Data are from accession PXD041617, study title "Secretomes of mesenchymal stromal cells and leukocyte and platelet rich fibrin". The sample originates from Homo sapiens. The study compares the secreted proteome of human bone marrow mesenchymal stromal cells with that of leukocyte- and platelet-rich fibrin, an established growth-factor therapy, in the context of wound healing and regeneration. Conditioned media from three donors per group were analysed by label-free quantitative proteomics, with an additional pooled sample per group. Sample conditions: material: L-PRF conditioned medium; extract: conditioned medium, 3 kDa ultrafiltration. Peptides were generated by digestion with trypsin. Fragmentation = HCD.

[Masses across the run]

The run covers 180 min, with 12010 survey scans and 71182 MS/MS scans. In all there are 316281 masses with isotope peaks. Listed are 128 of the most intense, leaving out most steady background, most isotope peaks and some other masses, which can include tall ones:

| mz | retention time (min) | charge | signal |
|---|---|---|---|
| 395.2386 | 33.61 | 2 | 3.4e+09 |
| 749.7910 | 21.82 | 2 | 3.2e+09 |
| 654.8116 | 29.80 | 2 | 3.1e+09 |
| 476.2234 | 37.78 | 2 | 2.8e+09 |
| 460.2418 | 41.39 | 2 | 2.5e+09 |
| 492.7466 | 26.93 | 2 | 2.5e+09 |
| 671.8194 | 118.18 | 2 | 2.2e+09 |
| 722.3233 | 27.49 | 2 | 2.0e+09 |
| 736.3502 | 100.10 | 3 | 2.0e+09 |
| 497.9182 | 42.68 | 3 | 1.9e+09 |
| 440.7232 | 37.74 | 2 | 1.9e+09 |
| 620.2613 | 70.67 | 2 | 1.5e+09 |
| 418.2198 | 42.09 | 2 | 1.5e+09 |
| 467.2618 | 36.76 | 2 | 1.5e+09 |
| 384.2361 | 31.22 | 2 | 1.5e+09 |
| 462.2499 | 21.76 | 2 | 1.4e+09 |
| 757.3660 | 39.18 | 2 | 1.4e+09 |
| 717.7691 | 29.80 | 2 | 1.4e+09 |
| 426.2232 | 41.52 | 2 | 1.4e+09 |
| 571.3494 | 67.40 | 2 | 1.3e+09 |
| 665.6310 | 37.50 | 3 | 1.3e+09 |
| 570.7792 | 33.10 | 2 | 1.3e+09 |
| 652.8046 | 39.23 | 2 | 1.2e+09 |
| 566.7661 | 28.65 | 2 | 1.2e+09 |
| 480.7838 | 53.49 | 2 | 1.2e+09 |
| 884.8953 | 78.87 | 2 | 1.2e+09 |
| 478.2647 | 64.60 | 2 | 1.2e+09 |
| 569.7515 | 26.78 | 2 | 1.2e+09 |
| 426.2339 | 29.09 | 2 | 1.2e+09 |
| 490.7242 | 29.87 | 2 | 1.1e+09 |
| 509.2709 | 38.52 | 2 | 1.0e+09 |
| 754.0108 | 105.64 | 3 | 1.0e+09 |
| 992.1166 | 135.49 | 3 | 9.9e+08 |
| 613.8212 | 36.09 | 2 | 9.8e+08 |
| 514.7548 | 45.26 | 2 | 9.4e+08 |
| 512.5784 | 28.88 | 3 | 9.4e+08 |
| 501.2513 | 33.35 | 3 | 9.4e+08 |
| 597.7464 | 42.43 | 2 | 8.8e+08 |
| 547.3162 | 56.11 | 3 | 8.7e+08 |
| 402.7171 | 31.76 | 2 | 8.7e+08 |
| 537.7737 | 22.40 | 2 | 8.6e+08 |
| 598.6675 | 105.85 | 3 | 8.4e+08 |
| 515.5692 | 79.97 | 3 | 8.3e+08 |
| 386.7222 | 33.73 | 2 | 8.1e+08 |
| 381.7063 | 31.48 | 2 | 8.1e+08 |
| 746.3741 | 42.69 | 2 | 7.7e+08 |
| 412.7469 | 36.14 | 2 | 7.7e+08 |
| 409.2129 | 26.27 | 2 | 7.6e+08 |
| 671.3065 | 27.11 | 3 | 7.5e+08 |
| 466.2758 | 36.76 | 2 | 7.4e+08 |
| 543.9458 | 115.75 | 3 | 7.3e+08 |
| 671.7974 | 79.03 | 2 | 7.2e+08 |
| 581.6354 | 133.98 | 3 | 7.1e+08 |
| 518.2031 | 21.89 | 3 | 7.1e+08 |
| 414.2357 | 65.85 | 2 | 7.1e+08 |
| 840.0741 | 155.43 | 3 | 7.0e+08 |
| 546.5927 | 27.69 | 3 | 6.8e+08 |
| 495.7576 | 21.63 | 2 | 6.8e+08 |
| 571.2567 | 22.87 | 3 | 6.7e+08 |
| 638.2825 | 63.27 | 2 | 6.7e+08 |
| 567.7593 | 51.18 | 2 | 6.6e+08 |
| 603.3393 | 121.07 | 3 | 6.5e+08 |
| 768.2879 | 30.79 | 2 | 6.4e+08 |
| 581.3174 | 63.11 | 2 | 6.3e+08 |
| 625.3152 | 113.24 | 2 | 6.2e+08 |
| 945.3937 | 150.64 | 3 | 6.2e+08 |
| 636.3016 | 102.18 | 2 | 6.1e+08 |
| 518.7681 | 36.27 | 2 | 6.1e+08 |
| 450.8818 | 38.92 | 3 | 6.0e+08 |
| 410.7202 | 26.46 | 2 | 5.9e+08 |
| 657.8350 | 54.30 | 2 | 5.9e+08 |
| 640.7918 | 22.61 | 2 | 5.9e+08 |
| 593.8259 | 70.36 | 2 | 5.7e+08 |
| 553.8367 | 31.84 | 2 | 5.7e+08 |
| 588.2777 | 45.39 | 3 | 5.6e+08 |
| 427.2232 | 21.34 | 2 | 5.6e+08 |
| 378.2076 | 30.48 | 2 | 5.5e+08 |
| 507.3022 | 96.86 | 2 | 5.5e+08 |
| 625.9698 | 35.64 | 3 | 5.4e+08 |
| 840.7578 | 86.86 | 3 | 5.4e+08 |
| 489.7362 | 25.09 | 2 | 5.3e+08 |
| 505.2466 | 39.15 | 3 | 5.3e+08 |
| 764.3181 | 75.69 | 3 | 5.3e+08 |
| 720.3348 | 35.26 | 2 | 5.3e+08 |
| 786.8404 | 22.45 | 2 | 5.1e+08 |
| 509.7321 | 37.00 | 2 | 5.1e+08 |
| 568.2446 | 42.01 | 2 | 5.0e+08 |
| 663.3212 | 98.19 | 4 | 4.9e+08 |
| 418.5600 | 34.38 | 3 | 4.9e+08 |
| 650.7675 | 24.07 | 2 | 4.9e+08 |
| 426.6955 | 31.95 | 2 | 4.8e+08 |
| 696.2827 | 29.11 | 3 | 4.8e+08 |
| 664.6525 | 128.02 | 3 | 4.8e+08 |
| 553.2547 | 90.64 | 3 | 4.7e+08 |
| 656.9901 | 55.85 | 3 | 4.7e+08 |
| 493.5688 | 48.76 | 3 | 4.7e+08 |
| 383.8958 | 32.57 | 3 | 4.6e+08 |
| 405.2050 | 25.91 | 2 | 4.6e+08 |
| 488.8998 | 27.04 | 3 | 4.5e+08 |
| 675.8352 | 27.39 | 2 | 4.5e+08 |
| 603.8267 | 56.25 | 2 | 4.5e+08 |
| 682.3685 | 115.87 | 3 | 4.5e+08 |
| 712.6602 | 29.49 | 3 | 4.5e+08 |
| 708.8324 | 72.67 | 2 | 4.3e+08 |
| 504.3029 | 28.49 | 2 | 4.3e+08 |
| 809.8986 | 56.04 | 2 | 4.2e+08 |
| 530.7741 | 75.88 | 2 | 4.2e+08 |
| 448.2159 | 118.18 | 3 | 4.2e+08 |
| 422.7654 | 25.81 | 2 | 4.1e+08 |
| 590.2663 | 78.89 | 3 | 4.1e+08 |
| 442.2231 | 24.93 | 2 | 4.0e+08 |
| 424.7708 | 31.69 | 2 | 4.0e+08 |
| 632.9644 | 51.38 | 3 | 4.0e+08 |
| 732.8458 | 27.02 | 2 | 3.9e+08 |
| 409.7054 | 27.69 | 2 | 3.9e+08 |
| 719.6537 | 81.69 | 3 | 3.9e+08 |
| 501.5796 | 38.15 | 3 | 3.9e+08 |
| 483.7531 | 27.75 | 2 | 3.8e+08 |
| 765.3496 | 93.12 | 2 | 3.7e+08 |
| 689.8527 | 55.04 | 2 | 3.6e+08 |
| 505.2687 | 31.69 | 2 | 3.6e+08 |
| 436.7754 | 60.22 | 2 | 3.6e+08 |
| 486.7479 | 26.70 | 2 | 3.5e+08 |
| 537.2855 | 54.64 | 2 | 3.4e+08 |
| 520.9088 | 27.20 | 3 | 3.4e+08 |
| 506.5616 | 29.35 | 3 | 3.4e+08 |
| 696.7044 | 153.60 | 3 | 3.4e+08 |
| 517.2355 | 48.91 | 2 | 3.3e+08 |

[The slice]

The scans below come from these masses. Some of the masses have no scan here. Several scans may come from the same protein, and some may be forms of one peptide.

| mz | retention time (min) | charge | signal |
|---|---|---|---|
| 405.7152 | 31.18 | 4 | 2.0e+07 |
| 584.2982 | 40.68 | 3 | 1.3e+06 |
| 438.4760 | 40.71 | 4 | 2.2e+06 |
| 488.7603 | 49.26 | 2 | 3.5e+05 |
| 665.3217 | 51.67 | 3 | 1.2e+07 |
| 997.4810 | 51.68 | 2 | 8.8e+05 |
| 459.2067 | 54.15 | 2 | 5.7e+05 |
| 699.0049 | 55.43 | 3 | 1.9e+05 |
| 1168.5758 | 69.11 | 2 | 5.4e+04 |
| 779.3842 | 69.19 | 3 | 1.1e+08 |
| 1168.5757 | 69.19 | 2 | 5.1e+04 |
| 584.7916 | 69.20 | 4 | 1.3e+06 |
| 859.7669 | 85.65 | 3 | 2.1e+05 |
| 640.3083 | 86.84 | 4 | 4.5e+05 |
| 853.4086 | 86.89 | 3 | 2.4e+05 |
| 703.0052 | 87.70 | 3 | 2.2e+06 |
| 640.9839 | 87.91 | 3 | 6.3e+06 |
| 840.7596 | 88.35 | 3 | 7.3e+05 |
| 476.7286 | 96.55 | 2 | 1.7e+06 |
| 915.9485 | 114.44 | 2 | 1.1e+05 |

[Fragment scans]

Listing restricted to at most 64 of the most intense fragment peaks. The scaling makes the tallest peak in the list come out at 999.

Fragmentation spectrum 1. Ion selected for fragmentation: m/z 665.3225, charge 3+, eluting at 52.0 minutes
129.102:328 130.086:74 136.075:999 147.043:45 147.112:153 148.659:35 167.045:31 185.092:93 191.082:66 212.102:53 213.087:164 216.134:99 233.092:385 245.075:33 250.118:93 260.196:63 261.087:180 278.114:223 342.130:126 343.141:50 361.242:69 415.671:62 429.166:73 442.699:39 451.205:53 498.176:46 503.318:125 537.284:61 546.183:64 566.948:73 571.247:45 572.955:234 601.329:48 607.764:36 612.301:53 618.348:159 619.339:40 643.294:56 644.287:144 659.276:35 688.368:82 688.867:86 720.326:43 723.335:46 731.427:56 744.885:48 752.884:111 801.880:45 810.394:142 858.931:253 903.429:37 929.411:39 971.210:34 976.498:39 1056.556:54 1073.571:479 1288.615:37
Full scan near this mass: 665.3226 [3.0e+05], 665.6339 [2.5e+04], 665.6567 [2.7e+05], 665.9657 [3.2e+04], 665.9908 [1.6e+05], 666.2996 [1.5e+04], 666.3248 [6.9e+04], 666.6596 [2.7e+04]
Peptide candidates:
1) YNPDESSKPNMIDAATLK (high, 99%)
From: Fibrinogen gamma chain (FGG, P02679)
Peak labels:
129.102 328 y(1)-H2O
130.086 74 y(1)-NH3
136.075 999 immonium Y
147.043 45 ?
147.112 153 y(1)
148.659 35 ?
167.045 31 ?
185.092 93 int. PD-CO
191.082 66 ?
212.102 53 int. NP
213.087 164 int. PD
216.134 99 int. SK
233.092 385 ?
245.075 33 int. DE
250.118 93 a(2)
260.196 63 y(2)
261.087 180 b(2)-NH3
278.114 223 b(2)
342.130 126 int. PDE
343.141 50 int. PNM
361.242 69 y(3)
415.671 62 ?
429.166 73 ?
442.699 39 ?
451.205 53 ?
498.176 46 ?
503.318 125 y(5)
537.284 61 y(10)^2
546.183 64 ?
566.948 73 ?
571.247 45 ?
572.955 234 y(16)^3
601.329 48 y(11)^2
607.764 36 ?
612.301 53 ?
618.348 159 y(6)
619.339 40 ?
643.294 56 ?
644.287 144 int. PDESSK
659.276 35 ?
688.368 82 y(13)^2
688.867 86 y(13)^2 iso1
720.326 43 ?
723.335 46 ?
731.427 56 y(7)
744.885 48 ?
752.884 111 y(14)^2
801.880 45 y(15)-NH3^2
810.394 142 y(15)^2
858.931 253 y(16)^2
903.429 37 ?
929.411 39 ?
971.210 34 ?
976.498 39 y(9)
1056.556 54 y(10)-NH3
1073.571 479 y(10)
1288.615 37 ?

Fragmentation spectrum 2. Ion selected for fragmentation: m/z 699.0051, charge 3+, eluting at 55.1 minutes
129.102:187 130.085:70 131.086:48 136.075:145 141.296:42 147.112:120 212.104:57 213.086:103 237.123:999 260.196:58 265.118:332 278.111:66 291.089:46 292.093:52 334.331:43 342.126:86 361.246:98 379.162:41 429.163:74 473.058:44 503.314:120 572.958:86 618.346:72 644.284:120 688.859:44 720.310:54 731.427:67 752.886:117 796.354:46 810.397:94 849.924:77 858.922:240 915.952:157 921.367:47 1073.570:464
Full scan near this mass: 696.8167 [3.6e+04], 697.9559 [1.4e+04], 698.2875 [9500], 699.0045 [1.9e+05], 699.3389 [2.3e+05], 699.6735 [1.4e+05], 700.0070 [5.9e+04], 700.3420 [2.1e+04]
Against scan 1, the neutral mass is about 101.05 Da heavier. Shared peaks include that scan's y(3), y(5), y(6), y(7), y(10), y(14)^2, y(15)^2 and y(16)^2. Moved by the same mass: scan 1's b(2) to 379.16 (b(3) here).
Peptide candidates:
1) TYNPDESSKPNMIDAATLK (high, 99%)
From: Fibrinogen gamma chain (FGG, P02679)
Peak labels:
129.102 187 y(1)-H2O
130.085 70 y(1)-NH3
131.086 48 ?
136.075 145 immonium Y
141.296 42 ?
147.112 120 y(1)
212.104 57 int. NP
213.086 103 int. PD
237.123 999 a(2)
260.196 58 y(2)
265.118 332 b(2)
278.111 66 int. YN
291.089 46 ?
292.093 52 ?
334.331 43 ?
342.126 86 int. PDE
361.246 98 y(3)
379.162 41 b(3)
429.163 74 int. PDES
473.058 44 ?
503.314 120 y(5)
572.958 86 ?
618.346 72 y(6)
644.284 120 int. PDESSK
688.859 44 ?
720.310 54 ?
731.427 67 y(7)
752.886 117 y(14)^2
796.354 46 ?
810.397 94 y(15)^2
849.924 77 y(16)-H2O^2
858.922 240 y(16)^2
915.952 157 y(17)^2
921.367 47 ?
1073.570 464 y(10)

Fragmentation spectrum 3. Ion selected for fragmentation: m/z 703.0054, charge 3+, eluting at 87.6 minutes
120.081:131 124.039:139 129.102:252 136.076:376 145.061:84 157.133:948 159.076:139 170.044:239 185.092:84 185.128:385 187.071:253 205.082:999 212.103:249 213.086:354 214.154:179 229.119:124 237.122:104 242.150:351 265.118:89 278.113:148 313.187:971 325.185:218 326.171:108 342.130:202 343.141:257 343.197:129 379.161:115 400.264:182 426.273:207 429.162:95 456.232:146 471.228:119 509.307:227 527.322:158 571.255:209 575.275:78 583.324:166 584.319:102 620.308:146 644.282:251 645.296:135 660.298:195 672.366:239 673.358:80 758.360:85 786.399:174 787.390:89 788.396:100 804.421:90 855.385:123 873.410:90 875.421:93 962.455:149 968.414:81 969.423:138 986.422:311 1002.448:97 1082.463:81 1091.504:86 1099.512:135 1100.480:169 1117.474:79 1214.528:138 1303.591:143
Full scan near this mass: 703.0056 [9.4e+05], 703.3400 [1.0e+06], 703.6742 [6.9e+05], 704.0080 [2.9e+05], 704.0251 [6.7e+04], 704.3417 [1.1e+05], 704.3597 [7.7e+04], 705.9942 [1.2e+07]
Peptide candidates:
1) AIQLTYNPDESSKPNMIDA (high, 99%)
From: Fibrinogen gamma chain (FGG, P02679)
Peak labels:
120.081 131 ?
124.039 139 ?
129.102 252 ?
136.076 376 immonium Y
145.061 84 ?
157.133 948 a(2)
159.076 139 ?
170.044 239 ?
185.092 84 int. PD-CO
185.128 385 b(2)
187.071 253 y(2)-H2O
205.082 999 y(2)
212.103 249 int. NP
213.086 354 int. PD
214.154 179 int. IQ-CO
229.119 124 int. ID
237.122 104 int. TY-CO
242.150 351 int. IQ
265.118 89 int. TY
278.113 148 int. YN
313.187 971 b(3)
325.185 218 int. QLT-H2O
326.171 108 ?
342.130 202 int. PDE
343.141 257 int. PNM
343.197 129 int. QLT
379.161 115 int. TYN
400.264 182 ?
426.273 207 b(4)
429.162 95 int. PDES
456.232 146 ?
471.228 119 ?
509.307 227 b(5)-H2O
527.322 158 b(5)
571.255 209 int. PNMID
575.275 78 ?
583.324 166 ?
584.319 102 ?
620.308 146 ?
644.282 251 ?
645.296 135 ?
660.298 195 y(6)
672.366 239 b(6)-H2O
673.358 80 b(6)-NH3
758.360 85 ?
786.399 174 b(7)-H2O
787.390 89 b(7)-NH3
788.396 100 y(7)
804.421 90 b(7)
855.385 123 ?
873.410 90 ?
875.421 93 y(8)
962.455 149 y(9)
968.414 81 ?
969.423 138 ?
986.422 311 ?
1002.448 97 ?
1082.463 81 ?
1091.504 86 y(10)
1099.512 135 ?
1100.480 169 ?
1117.474 79 ?
1214.528 138 ?
1303.591 143 y(12)

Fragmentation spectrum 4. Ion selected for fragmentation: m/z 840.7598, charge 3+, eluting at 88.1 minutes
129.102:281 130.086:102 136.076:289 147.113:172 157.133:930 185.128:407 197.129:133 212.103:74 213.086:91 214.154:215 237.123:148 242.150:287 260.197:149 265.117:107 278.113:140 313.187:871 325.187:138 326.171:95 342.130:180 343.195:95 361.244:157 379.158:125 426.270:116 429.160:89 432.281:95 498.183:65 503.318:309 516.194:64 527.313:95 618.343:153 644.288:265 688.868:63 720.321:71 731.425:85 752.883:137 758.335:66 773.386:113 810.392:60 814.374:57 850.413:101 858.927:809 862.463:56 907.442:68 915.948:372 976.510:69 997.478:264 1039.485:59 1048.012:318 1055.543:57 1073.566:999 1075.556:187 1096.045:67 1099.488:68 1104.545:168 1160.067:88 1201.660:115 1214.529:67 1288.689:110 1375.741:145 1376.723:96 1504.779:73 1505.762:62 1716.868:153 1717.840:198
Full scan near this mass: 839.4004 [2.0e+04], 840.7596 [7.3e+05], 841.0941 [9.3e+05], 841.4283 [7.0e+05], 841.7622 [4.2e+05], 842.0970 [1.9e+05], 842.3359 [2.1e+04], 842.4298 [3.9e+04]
Against scan 3, this peptide measures about 413.26 Da heavier. The peaks in common include that scan's b(2), b(3), b(4) and b(5). Moved by the same mass: scan 3's y(2) to 618.34 (y(6) here), y(6) to 1073.57 (y(10) here), y(7) to 1201.66 (y(11) here), y(8) to 1288.69 (y(12) here), y(10) to 1504.78 (y(14) here).
Peptide candidates:
1) AIQLTYNPDESSKPNMIDAATLK (high, 99%)
From: Fibrinogen gamma chain (FGG, P02679)
Peak labels:
129.102 281 y(1)-H2O
130.086 102 y(1)-NH3
136.076 289 immonium Y
147.113 172 y(1)
157.133 930 a(2)
185.128 407 b(2)
197.129 133 ?
212.103 74 int. NP
213.086 91 int. PD
214.154 215 int. IQ-CO
237.123 148 int. TY-CO
242.150 287 int. IQ
260.197 149 y(2)
265.117 107 int. TY
278.113 140 int. YN
313.187 871 b(3)
325.187 138 int. QLT-H2O
326.171 95 ?
342.130 180 int. PDE
343.195 95 int. QLT
361.244 157 y(3)
379.158 125 int. TYN
426.270 116 b(4)
429.160 89 int. PDES
432.281 95 y(4)
498.183 65 ?
503.318 309 y(5)
516.194 64 int. PDESS
527.313 95 b(5)
618.343 153 y(6)
644.288 265 int. PDESSK
688.868 63 ?
720.321 71 ?
731.425 85 y(7)
752.883 137 y(14)^2
758.335 66 ?
773.386 113 ?
810.392 60 y(15)^2
814.374 57 ?
850.413 101 y(16)-NH3^2
858.927 809 y(16)^2
862.463 56 y(8)
907.442 68 y(17)-NH3^2
915.948 372 y(17)^2
976.510 69 y(9)
997.478 264 y(18)^2
1039.485 59 y(19)-NH3^2
1048.012 318 y(19)^2
1055.543 57 ?
1073.566 999 y(10)
1075.556 187 ?
1096.045 67 ?
1099.488 68 ?
1104.545 168 y(20)^2
1160.067 88 y(21)-NH3^2
1201.660 115 y(11)
1214.529 67 ?
1288.689 110 y(12)
1375.741 145 ?
1376.723 96 ?
1504.779 73 y(14)
1505.762 62 ?
1716.868 153 ?
1717.840 198 ?

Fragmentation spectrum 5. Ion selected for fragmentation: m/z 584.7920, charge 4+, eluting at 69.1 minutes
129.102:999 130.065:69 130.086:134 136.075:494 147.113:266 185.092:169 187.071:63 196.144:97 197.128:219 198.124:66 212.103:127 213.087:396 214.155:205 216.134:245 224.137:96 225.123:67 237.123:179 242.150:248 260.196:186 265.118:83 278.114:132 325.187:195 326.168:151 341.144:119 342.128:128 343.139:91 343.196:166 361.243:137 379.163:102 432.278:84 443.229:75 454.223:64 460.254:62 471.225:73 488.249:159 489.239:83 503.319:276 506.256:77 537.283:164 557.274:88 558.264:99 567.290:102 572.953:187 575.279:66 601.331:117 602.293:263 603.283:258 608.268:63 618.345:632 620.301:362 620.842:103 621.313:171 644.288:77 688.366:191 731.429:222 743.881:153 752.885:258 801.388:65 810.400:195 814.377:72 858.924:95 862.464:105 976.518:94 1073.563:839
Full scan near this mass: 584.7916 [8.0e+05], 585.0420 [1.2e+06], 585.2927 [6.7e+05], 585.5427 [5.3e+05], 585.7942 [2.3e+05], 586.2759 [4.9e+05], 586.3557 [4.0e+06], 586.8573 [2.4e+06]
Relative to scan 4, this peptide measures about 184.12 Da lighter. Shared peaks include that scan's y(6), y(7), y(8), y(9), y(10), y(14)^2, y(15)^2 and y(16)^2. Shifted by that mass: scan 4's b(4) to 242.15 (b(2) here), b(5) to 343.20 (b(3) here).
Peptide candidates:
1) QLTYNPDESSKPNMIDAATLK (high, 99%)
From: Fibrinogen gamma chain (FGG, P02679)
Peak labels:
129.102 999 y(1)-H2O
130.065 69 ?
130.086 134 y(1)-NH3
136.075 494 immonium Y
147.113 266 y(1)
185.092 169 int. PD-CO
187.071 63 int. DA
196.144 97 ?
197.128 219 ?
198.124 66 int. SK-H2O
212.103 127 int. NP
213.087 396 int. PD
214.155 205 a(2)
216.134 245 int. SK
224.137 96 b(2)-H2O
225.123 67 b(2)-NH3
237.123 179 int. TY-CO
242.150 248 b(2)
260.196 186 y(2)
265.118 83 int. TY
278.114 132 int. YN
325.187 195 b(3)-H2O
326.168 151 b(3)-NH3
341.144 119 ?
342.128 128 int. PDE
343.139 91 ?
343.196 166 b(3)
361.243 137 y(3)
379.163 102 int. TYN
432.278 84 y(4)
443.229 75 ?
454.223 64 ?
460.254 62 ?
471.225 73 ?
488.249 159 b(4)-H2O
489.239 83 b(4)-NH3
503.319 276 y(5)
506.256 77 b(4)
537.283 164 y(10)^2
557.274 88 ?
558.264 99 ?
567.290 102 ?
572.953 187 y(16)^3
575.279 66 ?
601.331 117 y(11)^2
602.293 263 b(5)-H2O
603.283 258 b(5)-NH3
608.268 63 ?
618.345 632 y(6)
620.301 362 b(5)
620.842 103 ?
621.313 171 ?
644.288 77 int. PDESSK
688.366 191 y(13)^2
731.429 222 y(7)
743.881 153 y(14)-H2O^2
752.885 258 y(14)^2
801.388 65 y(15)-H2O^2
810.400 195 y(15)^2
814.377 72 b(7)-H2O
858.924 95 y(16)^2
862.464 105 y(8)
976.518 94 y(9)
1073.563 839 y(10)

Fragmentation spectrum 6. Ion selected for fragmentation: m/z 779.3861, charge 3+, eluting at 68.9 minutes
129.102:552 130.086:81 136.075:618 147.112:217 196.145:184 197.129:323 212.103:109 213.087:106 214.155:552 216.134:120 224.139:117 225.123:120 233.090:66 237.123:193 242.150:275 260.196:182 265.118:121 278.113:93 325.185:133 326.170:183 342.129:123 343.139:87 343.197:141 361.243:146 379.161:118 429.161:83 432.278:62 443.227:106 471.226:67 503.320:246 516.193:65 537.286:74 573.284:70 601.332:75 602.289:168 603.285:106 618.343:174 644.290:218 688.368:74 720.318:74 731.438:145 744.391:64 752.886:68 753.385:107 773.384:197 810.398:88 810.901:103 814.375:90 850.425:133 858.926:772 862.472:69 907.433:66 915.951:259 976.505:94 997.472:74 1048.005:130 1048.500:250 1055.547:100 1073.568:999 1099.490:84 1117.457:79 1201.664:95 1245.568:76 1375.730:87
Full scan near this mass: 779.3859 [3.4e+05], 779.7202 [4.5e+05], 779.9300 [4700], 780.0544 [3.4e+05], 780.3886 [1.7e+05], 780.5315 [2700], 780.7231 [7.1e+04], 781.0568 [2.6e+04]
The same neutral mass as scan 5, at another charge and at about the same time. Shared peaks include that scan's y(9), y(10), y(10)^2, y(11)^2, y(13)^2, y(14)^2, y(15)^2 and y(16)^2.
Peptide candidates:
1) QLTYNPDESSKPNMIDAATLK (high, 99%)
From: Fibrinogen gamma chain (FGG, P02679)
Peak labels:
129.102 552 y(1)-H2O
130.086 81 y(1)-NH3
136.075 618 immonium Y
147.112 217 y(1)
196.145 184 ?
197.129 323 ?
212.103 109 int. NP
213.087 106 int. PD
214.155 552 a(2)
216.134 120 int. SK
224.139 117 b(2)-H2O
225.123 120 b(2)-NH3
233.090 66 ?
237.123 193 int. TY-CO
242.150 275 b(2)
260.196 182 y(2)
265.118 121 int. TY
278.113 93 int. YN
325.185 133 b(3)-H2O
326.170 183 b(3)-NH3
342.129 123 int. PDE
343.139 87 ?
343.197 141 b(3)
361.243 146 y(3)
379.161 118 int. TYN
429.161 83 int. PDES
432.278 62 y(4)
443.227 106 ?
471.226 67 ?
503.320 246 y(5)
516.193 65 int. PDESS
537.286 74 y(10)^2
573.284 70 ?
601.332 75 y(11)^2
602.289 168 b(5)-H2O
603.285 106 b(5)-NH3
618.343 174 y(6)
644.290 218 int. PDESSK
688.368 74 y(13)^2
720.318 74 ?
731.438 145 y(7)
744.391 64 ?
752.886 68 y(14)^2
753.385 107 y(14)^2 iso1
773.384 197 prec-H2O^3
810.398 88 y(15)^2
810.901 103 y(15)^2 iso1
814.375 90 b(7)-H2O
850.425 133 y(16)-NH3^2
858.926 772 y(16)^2
862.472 69 y(8)
907.433 66 y(17)-NH3^2
915.951 259 y(17)^2
976.505 94 y(9)
997.472 74 y(18)^2
1048.005 130 y(19)^2
1048.500 250 y(19)^2 iso1
1055.547 100 y(10)-H2O
1073.568 999 y(10)
1099.490 84 ?
1117.457 79 ?
1201.664 95 y(11)
1245.568 76 b(11)-H2O
1375.730 87 y(13)

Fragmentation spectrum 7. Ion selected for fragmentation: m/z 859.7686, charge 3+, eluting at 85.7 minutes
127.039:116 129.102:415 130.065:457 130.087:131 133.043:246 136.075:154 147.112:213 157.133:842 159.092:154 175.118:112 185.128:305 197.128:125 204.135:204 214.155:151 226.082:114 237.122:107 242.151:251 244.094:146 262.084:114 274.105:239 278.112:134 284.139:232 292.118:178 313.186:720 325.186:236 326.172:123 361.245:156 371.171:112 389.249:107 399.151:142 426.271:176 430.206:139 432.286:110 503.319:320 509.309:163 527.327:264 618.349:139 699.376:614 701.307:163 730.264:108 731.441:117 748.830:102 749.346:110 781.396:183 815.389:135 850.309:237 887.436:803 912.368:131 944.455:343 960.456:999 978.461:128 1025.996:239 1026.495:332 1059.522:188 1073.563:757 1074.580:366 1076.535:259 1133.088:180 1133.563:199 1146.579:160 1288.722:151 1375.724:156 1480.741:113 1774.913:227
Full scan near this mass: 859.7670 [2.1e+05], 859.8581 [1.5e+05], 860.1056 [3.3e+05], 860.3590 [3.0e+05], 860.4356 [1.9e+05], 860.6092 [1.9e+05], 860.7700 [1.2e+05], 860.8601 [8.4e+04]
Relative to scan 4, this peptide measures about 57.03 Da heavier. Recurring here: scan 4's b(4), y(1), y(3), y(4), y(5), y(6), y(7) and y(10). Shifted by that mass, divided by the ion's charge: that scan's y(14)^2 to 781.40, y(16)^2 to 887.44, y(17)^2 to 944.46, y(18)^2 to 1026.00, y(19)^2 to 1076.54.
Peptide candidates:
1) AIQLTYNPDE[Carbamidomethyl]SSKPNMIDAATLK (fairly high, 85%)
From: Fibrinogen gamma chain (FGG, P02679)
Peak labels:
127.039 116 ?
129.102 415 y(1)-H2O
130.065 457 ?
130.087 131 y(1)-NH3
133.043 246 ?
136.075 154 immonium Y
147.112 213 y(1)
157.133 842 a(2)
159.092 154 ?
175.118 112 ?
185.128 305 b(2)
197.128 125 ?
204.135 204 ?
214.155 151 int. IQ-CO
226.082 114 ?
237.122 107 ?
242.151 251 int. IQ
244.094 146 ?
262.084 114 ?
274.105 239 int. E[Carbamidomethyl]S
278.112 134 int. YN
284.139 232 ?
292.118 178 ?
313.186 720 b(3)
325.186 236 ?
326.172 123 ?
361.245 156 y(3)
371.171 112 ?
389.249 107 ?
399.151 142 int. PDE[Carbamidomethyl]
426.271 176 b(4)
430.206 139 ?
432.286 110 y(4)
503.319 320 y(5)
509.309 163 b(5)-H2O
527.327 264 b(5)
618.349 139 y(6)
699.376 614 ?
701.307 163 int. PDE[Carbamidomethyl]SSK
730.264 108 ?
731.441 117 y(7)
748.830 102 ?
749.346 110 ?
781.396 183 y(14)^2
815.389 135 ?
850.309 237 ?
887.436 803 y(16)^2
912.368 131 ?
944.455 343 y(17)^2
960.456 999 ?
978.461 128 ?
1025.996 239 y(18)^2
1026.495 332 y(18)^2 iso1
1059.522 188 ?
1073.563 757 y(10)
1074.580 366 ?
1076.535 259 y(19)^2
1133.088 180 ?
1133.563 199 ?
1146.579 160 ?
1288.722 151 ?
1375.724 156 y(13)
1480.741 113 ?
1774.913 227 ?

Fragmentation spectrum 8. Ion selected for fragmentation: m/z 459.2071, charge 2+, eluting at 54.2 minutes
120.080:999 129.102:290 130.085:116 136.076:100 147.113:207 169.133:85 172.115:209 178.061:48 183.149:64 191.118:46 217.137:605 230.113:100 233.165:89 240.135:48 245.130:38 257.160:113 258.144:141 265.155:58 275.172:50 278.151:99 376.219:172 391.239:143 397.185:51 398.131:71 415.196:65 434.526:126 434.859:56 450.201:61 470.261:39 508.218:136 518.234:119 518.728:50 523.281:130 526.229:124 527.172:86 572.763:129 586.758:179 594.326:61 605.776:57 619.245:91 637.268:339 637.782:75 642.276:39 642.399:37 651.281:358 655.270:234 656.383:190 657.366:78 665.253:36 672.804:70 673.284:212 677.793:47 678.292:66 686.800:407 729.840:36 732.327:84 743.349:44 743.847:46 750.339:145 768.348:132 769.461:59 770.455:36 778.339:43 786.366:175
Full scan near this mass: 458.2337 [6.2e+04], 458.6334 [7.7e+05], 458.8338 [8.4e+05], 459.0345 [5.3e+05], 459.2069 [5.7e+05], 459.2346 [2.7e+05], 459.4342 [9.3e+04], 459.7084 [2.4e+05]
Peptide candidates:
1) MLEEIMK + an aluminium ion in place of three protons (+23.958 Da) (site open) (fairly high, 90%)
From: Fibrinogen gamma chain (FGG, P02679)
Peak labels:
120.080 999 ?
129.102 290 y(1)-H2O
130.085 116 y(1)-NH3
136.076 100 ?
147.113 207 y(1)
169.133 85 ?
172.115 209 ?
178.061 48 ?
183.149 64 ?
191.118 46 ?
217.137 605 a(2)
230.113 100 ?
233.165 89 ?
240.135 48 ?
245.130 38 b(2)
257.160 113 ?
258.144 141 ?
265.155 58 ?
275.172 50 ?
278.151 99 y(2)
376.219 172 ?
391.239 143 y(3)
397.185 51 ?
398.131 71 int. E[Cation:Al]IM
415.196 65 ?
434.526 126 ?
434.859 56 ?
450.201 61 prec-H2O^2
470.261 39 ?
508.218 136 ?
518.234 119 ?
518.728 50 ?
523.281 130 ?
526.229 124 y(4)-H2O
527.172 86 b(4)
572.763 129 ?
586.758 179 ?
594.326 61 ?
605.776 57 ?
619.245 91 ?
637.268 339 ?
637.782 75 ?
642.276 39 ?
642.399 37 ?
651.281 358 ?
655.270 234 y(5)-H2O
656.383 190 ?
657.366 78 ?
665.253 36 ?
672.804 70 ?
673.284 212 y(5)
677.793 47 ?
678.292 66 ?
686.800 407 ?
729.840 36 ?
732.327 84 ?
743.349 44 ?
743.847 46 ?
750.339 145 ?
768.348 132 y(6)-H2O
769.461 59 ?
770.455 36 ?
778.339 43 ?
786.366 175 y(6)

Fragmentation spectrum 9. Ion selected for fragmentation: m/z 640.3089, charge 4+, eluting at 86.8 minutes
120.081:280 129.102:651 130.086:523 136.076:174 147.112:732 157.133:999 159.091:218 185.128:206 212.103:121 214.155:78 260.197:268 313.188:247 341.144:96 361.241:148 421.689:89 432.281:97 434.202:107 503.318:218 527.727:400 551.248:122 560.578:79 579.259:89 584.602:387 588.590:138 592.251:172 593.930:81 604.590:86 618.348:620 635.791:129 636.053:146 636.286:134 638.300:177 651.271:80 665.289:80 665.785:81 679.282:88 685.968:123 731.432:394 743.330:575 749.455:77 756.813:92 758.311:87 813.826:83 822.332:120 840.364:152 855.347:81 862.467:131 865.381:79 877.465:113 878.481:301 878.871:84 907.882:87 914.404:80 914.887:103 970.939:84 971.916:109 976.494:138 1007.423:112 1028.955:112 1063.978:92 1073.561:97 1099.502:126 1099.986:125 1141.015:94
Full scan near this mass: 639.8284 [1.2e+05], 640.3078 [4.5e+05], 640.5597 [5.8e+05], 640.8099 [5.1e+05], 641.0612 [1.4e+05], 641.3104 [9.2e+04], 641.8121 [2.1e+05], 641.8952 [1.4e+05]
Compared with scan 7, the neutral mass is about 19.08 Da lighter. The peaks in common include scan 7's b(3), y(1), y(3), y(4), y(5), y(6), y(7) and y(10).
Peptide candidates:
1) AIQLTYNPDESSKPNMIDAATLK and a calcium ion in place of two protons (+37.947 Da), position not fixed by the fragments (fairly high, 90%)
From: Fibrinogen gamma chain (FGG, P02679)
Peak labels:
120.081 280 ?
129.102 651 y(1)-H2O
130.086 523 y(1)-NH3
136.076 174 immonium Y
147.112 732 y(1)
157.133 999 a(2)
159.091 218 ?
185.128 206 b(2)
212.103 121 int. NP
214.155 78 ?
260.197 268 y(2)
313.188 247 b(3)
341.144 96 ?
361.241 148 y(3)
421.689 89 ?
432.281 97 y(4)
434.202 107 ?
503.318 218 y(5)
527.727 400 ?
551.248 122 ?
560.578 79 ?
579.259 89 ?
584.602 387 ?
588.590 138 ?
592.251 172 ?
593.930 81 ?
604.590 86 ?
618.348 620 y(6)
635.791 129 ?
636.053 146 prec-NH3^4
636.286 134 ?
638.300 177 ?
651.271 80 ?
665.289 80 ?
665.785 81 ?
679.282 88 ?
685.968 123 ?
731.432 394 y(7)
743.330 575 b(13)^2
749.455 77 ?
756.813 92 ?
758.311 87 ?
813.826 83 ?
822.332 120 ?
840.364 152 b(15)-NH3^2
855.347 81 ?
862.467 131 y(8)
865.381 79 ?
877.465 113 ?
878.481 301 ?
878.871 84 ?
907.882 87 ?
914.404 80 b(16)^2
914.887 103 ?
970.939 84 b(17)^2
971.916 109 ?
976.494 138 y(9)
1007.423 112 ?
1028.955 112 ?
1063.978 92 b(19)^2
1073.561 97 y(10)
1099.502 126 b(20)^2
1099.986 125 ?
1141.015 94 b(21)-H2O^2

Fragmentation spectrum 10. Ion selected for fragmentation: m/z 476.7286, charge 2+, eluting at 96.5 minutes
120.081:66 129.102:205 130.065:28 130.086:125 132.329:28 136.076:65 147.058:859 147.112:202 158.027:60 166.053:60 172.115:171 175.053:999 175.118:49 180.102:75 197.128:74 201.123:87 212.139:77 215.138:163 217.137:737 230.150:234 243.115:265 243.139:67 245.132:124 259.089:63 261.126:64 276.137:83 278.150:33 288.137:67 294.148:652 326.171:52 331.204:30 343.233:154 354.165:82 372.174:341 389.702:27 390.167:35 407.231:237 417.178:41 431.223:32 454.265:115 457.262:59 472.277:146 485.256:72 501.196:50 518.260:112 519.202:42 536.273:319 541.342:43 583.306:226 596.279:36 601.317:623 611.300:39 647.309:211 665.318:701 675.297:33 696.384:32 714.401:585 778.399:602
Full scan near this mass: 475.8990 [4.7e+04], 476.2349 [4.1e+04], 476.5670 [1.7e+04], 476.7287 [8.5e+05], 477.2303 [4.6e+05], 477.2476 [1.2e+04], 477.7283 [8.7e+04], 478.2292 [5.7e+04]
Peptide candidates:
1) [Carbamyl]-MLEEIM[Oxidation]K (fairly high, 90%)
From: Fibrinogen gamma chain (FGG, P02679)
Peak labels:
120.081 66 ?
129.102 205 y(1)-H2O
130.065 28 ?
130.086 125 y(1)-NH3
132.329 28 ?
136.076 65 ?
147.058 859 a(1)
147.112 202 y(1)
158.027 60 ?
166.053 60 ?
172.115 171 ?
175.053 999 b(1)
175.118 49 ?
180.102 75 ?
197.128 74 ?
201.123 87 ?
212.139 77 ?
215.138 163 ?
217.137 737 ?
230.150 234 y(2)-CH4SO
243.115 265 ?
243.139 67 ?
245.132 124 ?
259.089 63 ?
261.126 64 int. IM[Oxidation]
276.137 83 y(2)-H2O
278.150 33 ?
288.137 67 b(2)
294.148 652 y(2)
326.171 52 ?
331.204 30 ?
343.233 154 y(3)-CH4SO
354.165 82 int. LEE-H2O
372.174 341 int. LEE
389.702 27 y(6)^2
390.167 35 int. EIM[Oxidation]
407.231 237 y(3)
417.178 41 b(3)
431.223 32 ?
454.265 115 ?
457.262 59 ?
472.277 146 y(4)-CH4SO
485.256 72 int. LEEI
501.196 50 ?
518.260 112 y(4)-H2O
519.202 42 ?
536.273 319 y(4)
541.342 43 ?
583.306 226 ?
596.279 36 ?
601.317 623 y(5)-CH4SO
611.300 39 ?
647.309 211 y(5)-H2O
665.318 701 y(5)
675.297 33 ?
696.384 32 ?
714.401 585 y(6)-CH4SO
778.399 602 y(6)

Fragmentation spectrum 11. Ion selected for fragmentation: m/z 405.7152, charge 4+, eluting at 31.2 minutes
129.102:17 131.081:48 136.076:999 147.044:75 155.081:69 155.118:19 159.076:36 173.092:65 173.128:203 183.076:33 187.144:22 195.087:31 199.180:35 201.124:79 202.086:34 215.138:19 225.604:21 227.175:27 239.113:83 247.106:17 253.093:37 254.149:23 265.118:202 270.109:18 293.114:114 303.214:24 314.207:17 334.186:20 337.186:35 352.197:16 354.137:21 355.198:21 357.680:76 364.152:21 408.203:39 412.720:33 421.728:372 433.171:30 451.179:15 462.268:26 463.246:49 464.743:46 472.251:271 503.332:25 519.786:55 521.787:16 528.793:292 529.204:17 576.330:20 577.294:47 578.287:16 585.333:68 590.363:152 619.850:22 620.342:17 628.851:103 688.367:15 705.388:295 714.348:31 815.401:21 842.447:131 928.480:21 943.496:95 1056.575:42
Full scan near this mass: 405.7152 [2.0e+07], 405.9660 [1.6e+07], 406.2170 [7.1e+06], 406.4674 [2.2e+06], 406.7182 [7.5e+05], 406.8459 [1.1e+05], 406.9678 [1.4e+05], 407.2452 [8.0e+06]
Peptide candidates: unidentified

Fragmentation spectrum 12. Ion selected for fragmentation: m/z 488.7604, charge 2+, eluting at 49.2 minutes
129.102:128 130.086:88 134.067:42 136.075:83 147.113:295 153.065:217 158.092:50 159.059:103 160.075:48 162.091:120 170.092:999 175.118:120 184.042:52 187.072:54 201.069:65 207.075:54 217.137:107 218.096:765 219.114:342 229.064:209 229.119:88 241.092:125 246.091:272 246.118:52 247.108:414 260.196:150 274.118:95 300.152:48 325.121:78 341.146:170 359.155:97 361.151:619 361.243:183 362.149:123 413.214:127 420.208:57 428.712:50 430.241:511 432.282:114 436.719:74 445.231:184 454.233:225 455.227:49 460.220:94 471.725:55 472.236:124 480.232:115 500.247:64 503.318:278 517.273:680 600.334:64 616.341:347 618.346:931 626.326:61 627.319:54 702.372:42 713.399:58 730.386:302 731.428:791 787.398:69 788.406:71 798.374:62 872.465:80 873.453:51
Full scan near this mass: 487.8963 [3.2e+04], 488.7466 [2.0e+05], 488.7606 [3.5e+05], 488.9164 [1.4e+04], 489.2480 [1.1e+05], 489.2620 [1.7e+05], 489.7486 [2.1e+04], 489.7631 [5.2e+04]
Compared with scan 1, this peptide measures about 1017.44 Da lighter. The peaks in common include scan 1's y(1), y(2), y(3), y(5), y(6) and y(7).
Peptide candidates:
1) NMIDAATLK (high, 99%)
From: Fibrinogen gamma chain (FGG, P02679)
Peak labels:
129.102 128 y(1)-H2O
130.086 88 y(1)-NH3
134.067 42 ?
136.075 83 ?
147.113 295 y(1)
153.065 217 ?
158.092 50 ?
159.059 103 ?
160.075 48 ?
162.091 120 ?
170.092 999 ?
175.118 120 ?
184.042 52 ?
187.072 54 ?
201.069 65 ?
207.075 54 ?
217.137 107 ?
218.096 765 a(2)
219.114 342 ?
229.064 209 b(2)-NH3
229.119 88 ?
241.092 125 ?
246.091 272 b(2)
246.118 52 ?
247.108 414 ?
260.196 150 y(2)
274.118 95 ?
300.152 48 ?
325.121 78 ?
341.146 170 ?
359.155 97 int. DAAT
361.151 619 ?
361.243 183 y(3)
362.149 123 ?
413.214 127 ?
420.208 57 ?
428.712 50 ?
430.241 511 ?
432.282 114 y(4)
436.719 74 ?
445.231 184 ?
454.233 225 ?
455.227 49 ?
460.220 94 ?
471.725 55 ?
472.236 124 ?
480.232 115 ?
500.247 64 ?
503.318 278 y(5)
517.273 680 ?
600.334 64 y(6)-H2O
616.341 347 ?
618.346 931 y(6)
626.326 61 ?
627.319 54 ?
702.372 42 ?
713.399 58 ?
730.386 302 ?
731.428 791 y(7)
787.398 69 ?
788.406 71 ?
798.374 62 ?
872.465 80 ?
873.453 51 ?

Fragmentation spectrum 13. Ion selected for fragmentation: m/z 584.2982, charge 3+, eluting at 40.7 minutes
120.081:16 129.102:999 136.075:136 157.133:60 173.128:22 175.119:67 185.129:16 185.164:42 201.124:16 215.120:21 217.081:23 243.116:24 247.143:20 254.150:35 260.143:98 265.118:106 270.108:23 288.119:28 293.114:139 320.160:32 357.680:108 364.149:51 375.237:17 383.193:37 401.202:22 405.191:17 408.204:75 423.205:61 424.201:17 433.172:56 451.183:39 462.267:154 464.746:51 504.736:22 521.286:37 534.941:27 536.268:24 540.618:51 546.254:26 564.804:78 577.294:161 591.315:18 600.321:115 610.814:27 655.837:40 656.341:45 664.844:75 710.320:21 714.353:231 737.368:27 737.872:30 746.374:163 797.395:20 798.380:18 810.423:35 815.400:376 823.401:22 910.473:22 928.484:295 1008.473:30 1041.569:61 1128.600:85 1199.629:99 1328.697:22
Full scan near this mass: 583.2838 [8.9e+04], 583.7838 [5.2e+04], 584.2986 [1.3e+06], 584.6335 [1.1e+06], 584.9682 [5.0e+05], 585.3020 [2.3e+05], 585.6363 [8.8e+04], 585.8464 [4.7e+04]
Peptide candidates:
1) MKYEASILTHDSSIR (high, 99%)
From: Fibrinogen gamma chain (FGG, P02679)
Peak labels:
120.081 16 ?
129.102 999 ?
136.075 136 immonium Y
157.133 60 ?
173.128 22 int. SI-CO
175.119 67 y(1)
185.129 16 ?
185.164 42 ?
201.124 16 int. SI
215.120 21 ?
217.081 23 ?
243.116 24 b(2)-NH3
247.143 20 ?
254.150 35 ?
260.143 98 b(2)
265.118 106 int. YE-CO
270.108 23 int. EAS-H2O
288.119 28 int. EAS
293.114 139 int. YE
320.160 32 ?
357.680 108 y(6)^2
364.149 51 int. YEA
375.237 17 y(3)
383.193 37 ?
401.202 22 int. EASI
405.191 17 b(3)-H2O
408.204 75 y(7)^2
423.205 61 b(3)
424.201 17 ?
433.172 56 ?
451.183 39 int. YEAS
462.267 154 y(4)
464.746 51 y(8)^2
504.736 22 ?
521.286 37 y(9)^2
534.941 27 ?
536.268 24 ?
540.618 51 y(14)^3
546.254 26 ?
564.804 78 y(10)^2
577.294 161 y(5)
591.315 18 y(11)-H2O^2
600.321 115 y(11)^2
610.814 27 ?
655.837 40 y(12)-H2O^2
656.341 45 y(12)-H2O^2 iso1
664.844 75 y(12)^2
710.320 21 b(6)
714.353 231 y(6)
737.368 27 y(13)-H2O^2
737.872 30 y(13)-H2O^2 iso1
746.374 163 y(13)^2
797.395 20 y(7)-H2O
798.380 18 y(7)-NH3
810.423 35 y(14)^2
815.400 376 y(7)
823.401 22 b(7)
910.473 22 y(8)-H2O
928.484 295 y(8)
1008.473 30 ?
1041.569 61 y(9)
1128.600 85 y(10)
1199.629 99 y(11)
1328.697 22 ?

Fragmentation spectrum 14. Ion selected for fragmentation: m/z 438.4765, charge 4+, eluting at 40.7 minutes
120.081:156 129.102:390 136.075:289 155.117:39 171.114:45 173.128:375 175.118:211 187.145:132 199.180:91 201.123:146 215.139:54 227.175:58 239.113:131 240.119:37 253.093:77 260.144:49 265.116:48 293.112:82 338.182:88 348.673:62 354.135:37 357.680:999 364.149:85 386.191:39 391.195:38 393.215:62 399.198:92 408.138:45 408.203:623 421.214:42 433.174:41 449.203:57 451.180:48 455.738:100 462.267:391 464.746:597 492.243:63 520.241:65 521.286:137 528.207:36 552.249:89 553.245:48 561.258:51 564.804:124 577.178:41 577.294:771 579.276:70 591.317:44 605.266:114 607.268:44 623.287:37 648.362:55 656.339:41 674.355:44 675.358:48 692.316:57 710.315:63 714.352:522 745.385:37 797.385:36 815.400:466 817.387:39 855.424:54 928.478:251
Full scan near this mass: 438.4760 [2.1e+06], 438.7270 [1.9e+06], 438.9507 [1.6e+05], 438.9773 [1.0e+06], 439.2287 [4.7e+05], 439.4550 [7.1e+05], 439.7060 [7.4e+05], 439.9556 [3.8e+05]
The same neutral mass as scan 13, in a different charge state and at about the same time. Shared peaks include that scan's y(6), y(6)^2, y(7), y(7)^2, y(8), y(8)^2, y(9)^2 and y(10)^2.
Peptide candidates:
1) MKYEASILTHDSSIR (high, 99%)
From: Fibrinogen gamma chain (FGG, P02679)
Peak labels:
120.081 156 ?
129.102 390 ?
136.075 289 immonium Y
155.117 39 ?
171.114 45 ?
173.128 375 int. SI-CO
175.118 211 y(1)
187.145 132 int. LT-CO
199.180 91 int. IL-CO
201.123 146 int. SI
215.139 54 int. LT
227.175 58 int. IL
239.113 131 int. TH
240.119 37 ?
253.093 77 int. HD
260.144 49 b(2)
265.116 48 int. YE-CO
293.112 82 int. YE
338.182 88 ?
348.673 62 y(6)-H2O^2
354.135 37 ?
357.680 999 y(6)^2
364.149 85 int. YEA
386.191 39 ?
391.195 38 ?
393.215 62 ?
399.198 92 y(7)-H2O^2
408.138 45 ?
408.203 623 y(7)^2
421.214 42 ?
433.174 41 ?
449.203 57 ?
451.180 48 int. YEAS
455.738 100 y(8)-H2O^2
462.267 391 y(4)
464.746 597 y(8)^2
492.243 63 int. KYEA
520.241 65 ?
521.286 137 y(9)^2
528.207 36 ?
552.249 89 b(4)
553.245 48 ?
561.258 51 ?
564.804 124 y(10)^2
577.178 41 ?
577.294 771 y(5)
579.276 70 ?
591.317 44 y(11)-H2O^2
605.266 114 ?
607.268 44 ?
623.287 37 b(5)
648.362 55 ?
656.339 41 ?
674.355 44 ?
675.358 48 ?
692.316 57 ?
710.315 63 b(6)
714.352 522 y(6)
745.385 37 ?
797.385 36 y(7)-H2O
815.400 466 y(7)
817.387 39 ?
855.424 54 ?
928.478 251 y(8)

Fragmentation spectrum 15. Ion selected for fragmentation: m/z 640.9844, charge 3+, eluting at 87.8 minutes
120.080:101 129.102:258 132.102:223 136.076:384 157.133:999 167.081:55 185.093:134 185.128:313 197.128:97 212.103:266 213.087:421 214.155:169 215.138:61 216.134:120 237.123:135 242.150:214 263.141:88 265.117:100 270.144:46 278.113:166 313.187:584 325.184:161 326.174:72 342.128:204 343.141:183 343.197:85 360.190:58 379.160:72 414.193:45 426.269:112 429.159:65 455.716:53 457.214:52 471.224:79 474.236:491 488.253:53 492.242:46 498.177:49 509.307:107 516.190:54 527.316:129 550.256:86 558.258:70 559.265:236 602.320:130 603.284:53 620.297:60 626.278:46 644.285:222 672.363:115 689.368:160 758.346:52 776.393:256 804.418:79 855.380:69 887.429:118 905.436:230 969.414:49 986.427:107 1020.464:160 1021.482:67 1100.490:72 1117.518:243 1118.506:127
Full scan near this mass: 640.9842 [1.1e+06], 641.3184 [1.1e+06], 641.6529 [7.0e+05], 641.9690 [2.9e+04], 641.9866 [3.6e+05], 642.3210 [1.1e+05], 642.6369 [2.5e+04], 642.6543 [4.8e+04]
Compared with scan 3, this peptide measures about 186.06 Da lighter. Recurring here: that scan's b(2), b(3), b(4), b(5) and b(7). Moved by the same mass: scan 3's y(6) to 474.24 (y(4) here), y(8) to 689.37 (y(6) here), y(9) to 776.39 (y(7) here), y(10) to 905.44 (y(8) here), y(12) to 1117.52 (y(10) here).
Peptide candidates:
1) AIQLTYNPDESSKPNMI (high, 99%)
From: Fibrinogen gamma chain (FGG, P02679)
Peak labels:
120.080 101 ?
129.102 258 ?
132.102 223 y(1)
136.076 384 immonium Y
157.133 999 a(2)
167.081 55 ?
185.093 134 int. PD-CO
185.128 313 b(2)
197.128 97 int. LT-H2O
212.103 266 int. NP
213.087 421 int. PD
214.155 169 int. IQ-CO
215.138 61 int. LT
216.134 120 int. SK
237.123 135 int. TY-CO
242.150 214 int. IQ
263.141 88 y(2)
265.117 100 int. TY
270.144 46 ?
278.113 166 int. YN
313.187 584 b(3)
325.184 161 int. QLT-H2O
326.174 72 ?
342.128 204 int. PDE
343.141 183 int. PNM
343.197 85 int. QLT
360.190 58 ?
379.160 72 int. TYN
414.193 45 ?
426.269 112 b(4)
429.159 65 int. PDES
455.716 53 ?
457.214 52 y(4)-NH3
471.224 79 ?
474.236 491 y(4)
488.253 53 ?
492.242 46 int. LTYN
498.177 49 ?
509.307 107 b(5)-H2O
516.190 54 int. PDESS
527.316 129 b(5)
550.256 86 y(10)-H2O^2
558.258 70 ?
559.265 236 y(10)^2
602.320 130 ?
603.284 53 ?
620.297 60 ?
626.278 46 ?
644.285 222 int. PDESSK
672.363 115 b(6)-H2O
689.368 160 y(6)
758.346 52 ?
776.393 256 y(7)
804.418 79 b(7)
855.380 69 ?
887.429 118 y(8)-H2O
905.436 230 y(8)
969.414 49 ?
986.427 107 ?
1020.464 160 y(9)
1021.482 67 ?
1100.490 72 y(10)-NH3
1117.518 243 y(10)
1118.506 127 ?

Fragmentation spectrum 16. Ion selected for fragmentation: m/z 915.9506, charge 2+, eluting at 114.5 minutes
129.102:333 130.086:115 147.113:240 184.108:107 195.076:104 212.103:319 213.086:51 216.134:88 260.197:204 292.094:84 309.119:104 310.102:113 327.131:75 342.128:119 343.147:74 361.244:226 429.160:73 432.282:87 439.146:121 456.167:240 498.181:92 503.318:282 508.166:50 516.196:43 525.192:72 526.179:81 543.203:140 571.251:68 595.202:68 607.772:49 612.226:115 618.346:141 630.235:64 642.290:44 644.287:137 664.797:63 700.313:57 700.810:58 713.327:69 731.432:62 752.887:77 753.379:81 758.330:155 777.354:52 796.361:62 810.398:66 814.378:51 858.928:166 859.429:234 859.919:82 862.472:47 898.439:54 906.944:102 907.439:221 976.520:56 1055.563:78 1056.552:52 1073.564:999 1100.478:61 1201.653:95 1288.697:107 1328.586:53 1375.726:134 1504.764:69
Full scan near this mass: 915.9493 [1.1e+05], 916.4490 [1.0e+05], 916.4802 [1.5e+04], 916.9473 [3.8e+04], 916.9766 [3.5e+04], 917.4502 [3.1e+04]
Against scan 1, the neutral mass is about 163.06 Da lighter. Recurring here: that scan's y(5), y(6), y(7), y(9), y(10), y(14)^2, y(15)^2 and y(16)^2.
Peptide candidates:
1) NPDESSKPNMIDAATLK (high, 99%)
From: Fibrinogen gamma chain (FGG, P02679)
Peak labels:
129.102 333 y(1)-H2O
130.086 115 y(1)-NH3
147.113 240 y(1)
184.108 107 a(2)
195.076 104 b(2)-NH3
212.103 319 b(2)
213.086 51 int. PD
216.134 88 int. SK
260.197 204 y(2)
292.094 84 ?
309.119 104 b(3)-H2O
310.102 113 b(3)-NH3
327.131 75 b(3)
342.128 119 int. PDE
343.147 74 ?
361.244 226 y(3)
429.160 73 int. PDES
432.282 87 y(4)
439.146 121 b(4)-NH3
456.167 240 b(4)
498.181 92 ?
503.318 282 y(5)
508.166 50 ?
516.196 43 int. PDESS
525.192 72 b(5)-H2O
526.179 81 b(5)-NH3
543.203 140 b(5)
571.251 68 int. PNMID
595.202 68 ?
607.772 49 ?
612.226 115 b(6)-H2O
618.346 141 y(6)
630.235 64 b(6)
642.290 44 int. PNMIDA
644.287 137 int. PDESSK
664.797 63 b(12)^2
700.313 57 b(13)^2
700.810 58 b(13)^2 iso1
713.327 69 ?
731.432 62 y(7)
752.887 77 y(14)^2
753.379 81 ?
758.330 155 b(7)
777.354 52 b(15)-H2O^2
796.361 62 ?
810.398 66 y(15)^2
814.378 51 ?
858.928 166 y(16)^2
859.429 234 y(16)^2 iso1
859.919 82 ?
862.472 47 y(8)
898.439 54 ?
906.944 102 prec-H2O^2
907.439 221 prec-NH3^2
976.520 56 y(9)
1055.563 78 y(10)-H2O
1056.552 52 y(10)-NH3
1073.564 999 y(10)
1100.478 61 b(10)
1201.653 95 y(11)
1288.697 107 y(12)
1328.586 53 b(12)
1375.726 134 y(13)
1504.764 69 y(14)

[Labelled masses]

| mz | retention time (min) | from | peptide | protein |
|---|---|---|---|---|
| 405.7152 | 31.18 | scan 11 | unassigned | - |
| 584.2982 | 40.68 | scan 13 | MKYEASILTHDSSIR | FGG |
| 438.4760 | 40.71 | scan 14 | MKYEASILTHDSSIR | FGG |
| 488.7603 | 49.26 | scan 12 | NMIDAATLK | FGG |
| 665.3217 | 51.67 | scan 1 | YNPDESSKPNMIDAATLK | FGG |
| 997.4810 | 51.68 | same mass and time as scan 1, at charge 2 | YNPDESSKPNMIDAATLK | FGG |
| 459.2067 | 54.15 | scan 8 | MLEEIMK with an aluminium ion in place of three protons (+23.958 Da) (unlocalised) | FGG |
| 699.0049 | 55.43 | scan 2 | TYNPDESSKPNMIDAATLK | FGG |
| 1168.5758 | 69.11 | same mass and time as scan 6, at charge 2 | QLTYNPDESSKPNMIDAATLK | FGG |
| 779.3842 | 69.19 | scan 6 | QLTYNPDESSKPNMIDAATLK | FGG |
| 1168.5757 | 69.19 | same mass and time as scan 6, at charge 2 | QLTYNPDESSKPNMIDAATLK | FGG |
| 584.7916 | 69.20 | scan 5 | QLTYNPDESSKPNMIDAATLK | FGG |
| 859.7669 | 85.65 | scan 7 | AIQLTYNPDE[Carbamidomethyl]SSKPNMIDAATLK | FGG |
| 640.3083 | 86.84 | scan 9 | AIQLTYNPDESSKPNMIDAATLK + a calcium ion in place of two protons (+37.947 Da) (site open) | FGG |
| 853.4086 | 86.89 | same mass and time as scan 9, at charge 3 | AIQLTYNPDESSKPNMIDAATLK and a calcium ion in place of two protons (+37.947 Da), position not fixed by the fragments | FGG |
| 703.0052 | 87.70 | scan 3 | AIQLTYNPDESSKPNMIDA | FGG |
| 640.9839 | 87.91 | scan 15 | AIQLTYNPDESSKPNMI | FGG |
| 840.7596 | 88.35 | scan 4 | AIQLTYNPDESSKPNMIDAATLK | FGG |
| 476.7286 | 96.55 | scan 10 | [Carbamyl]-MLEEIM[Oxidation]K | FGG |
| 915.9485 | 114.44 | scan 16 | NPDESSKPNMIDAATLK | FGG |

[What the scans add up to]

- Scans 1, 2, 3, 4, 5, 6, 7, 8, 9, 10, 12, 13, 14, 15 and 16: 10 peptides of Fibrinogen gamma chain (FGG, P02679). These scans cover residues 89-111 and 115-134 of its 453 residues.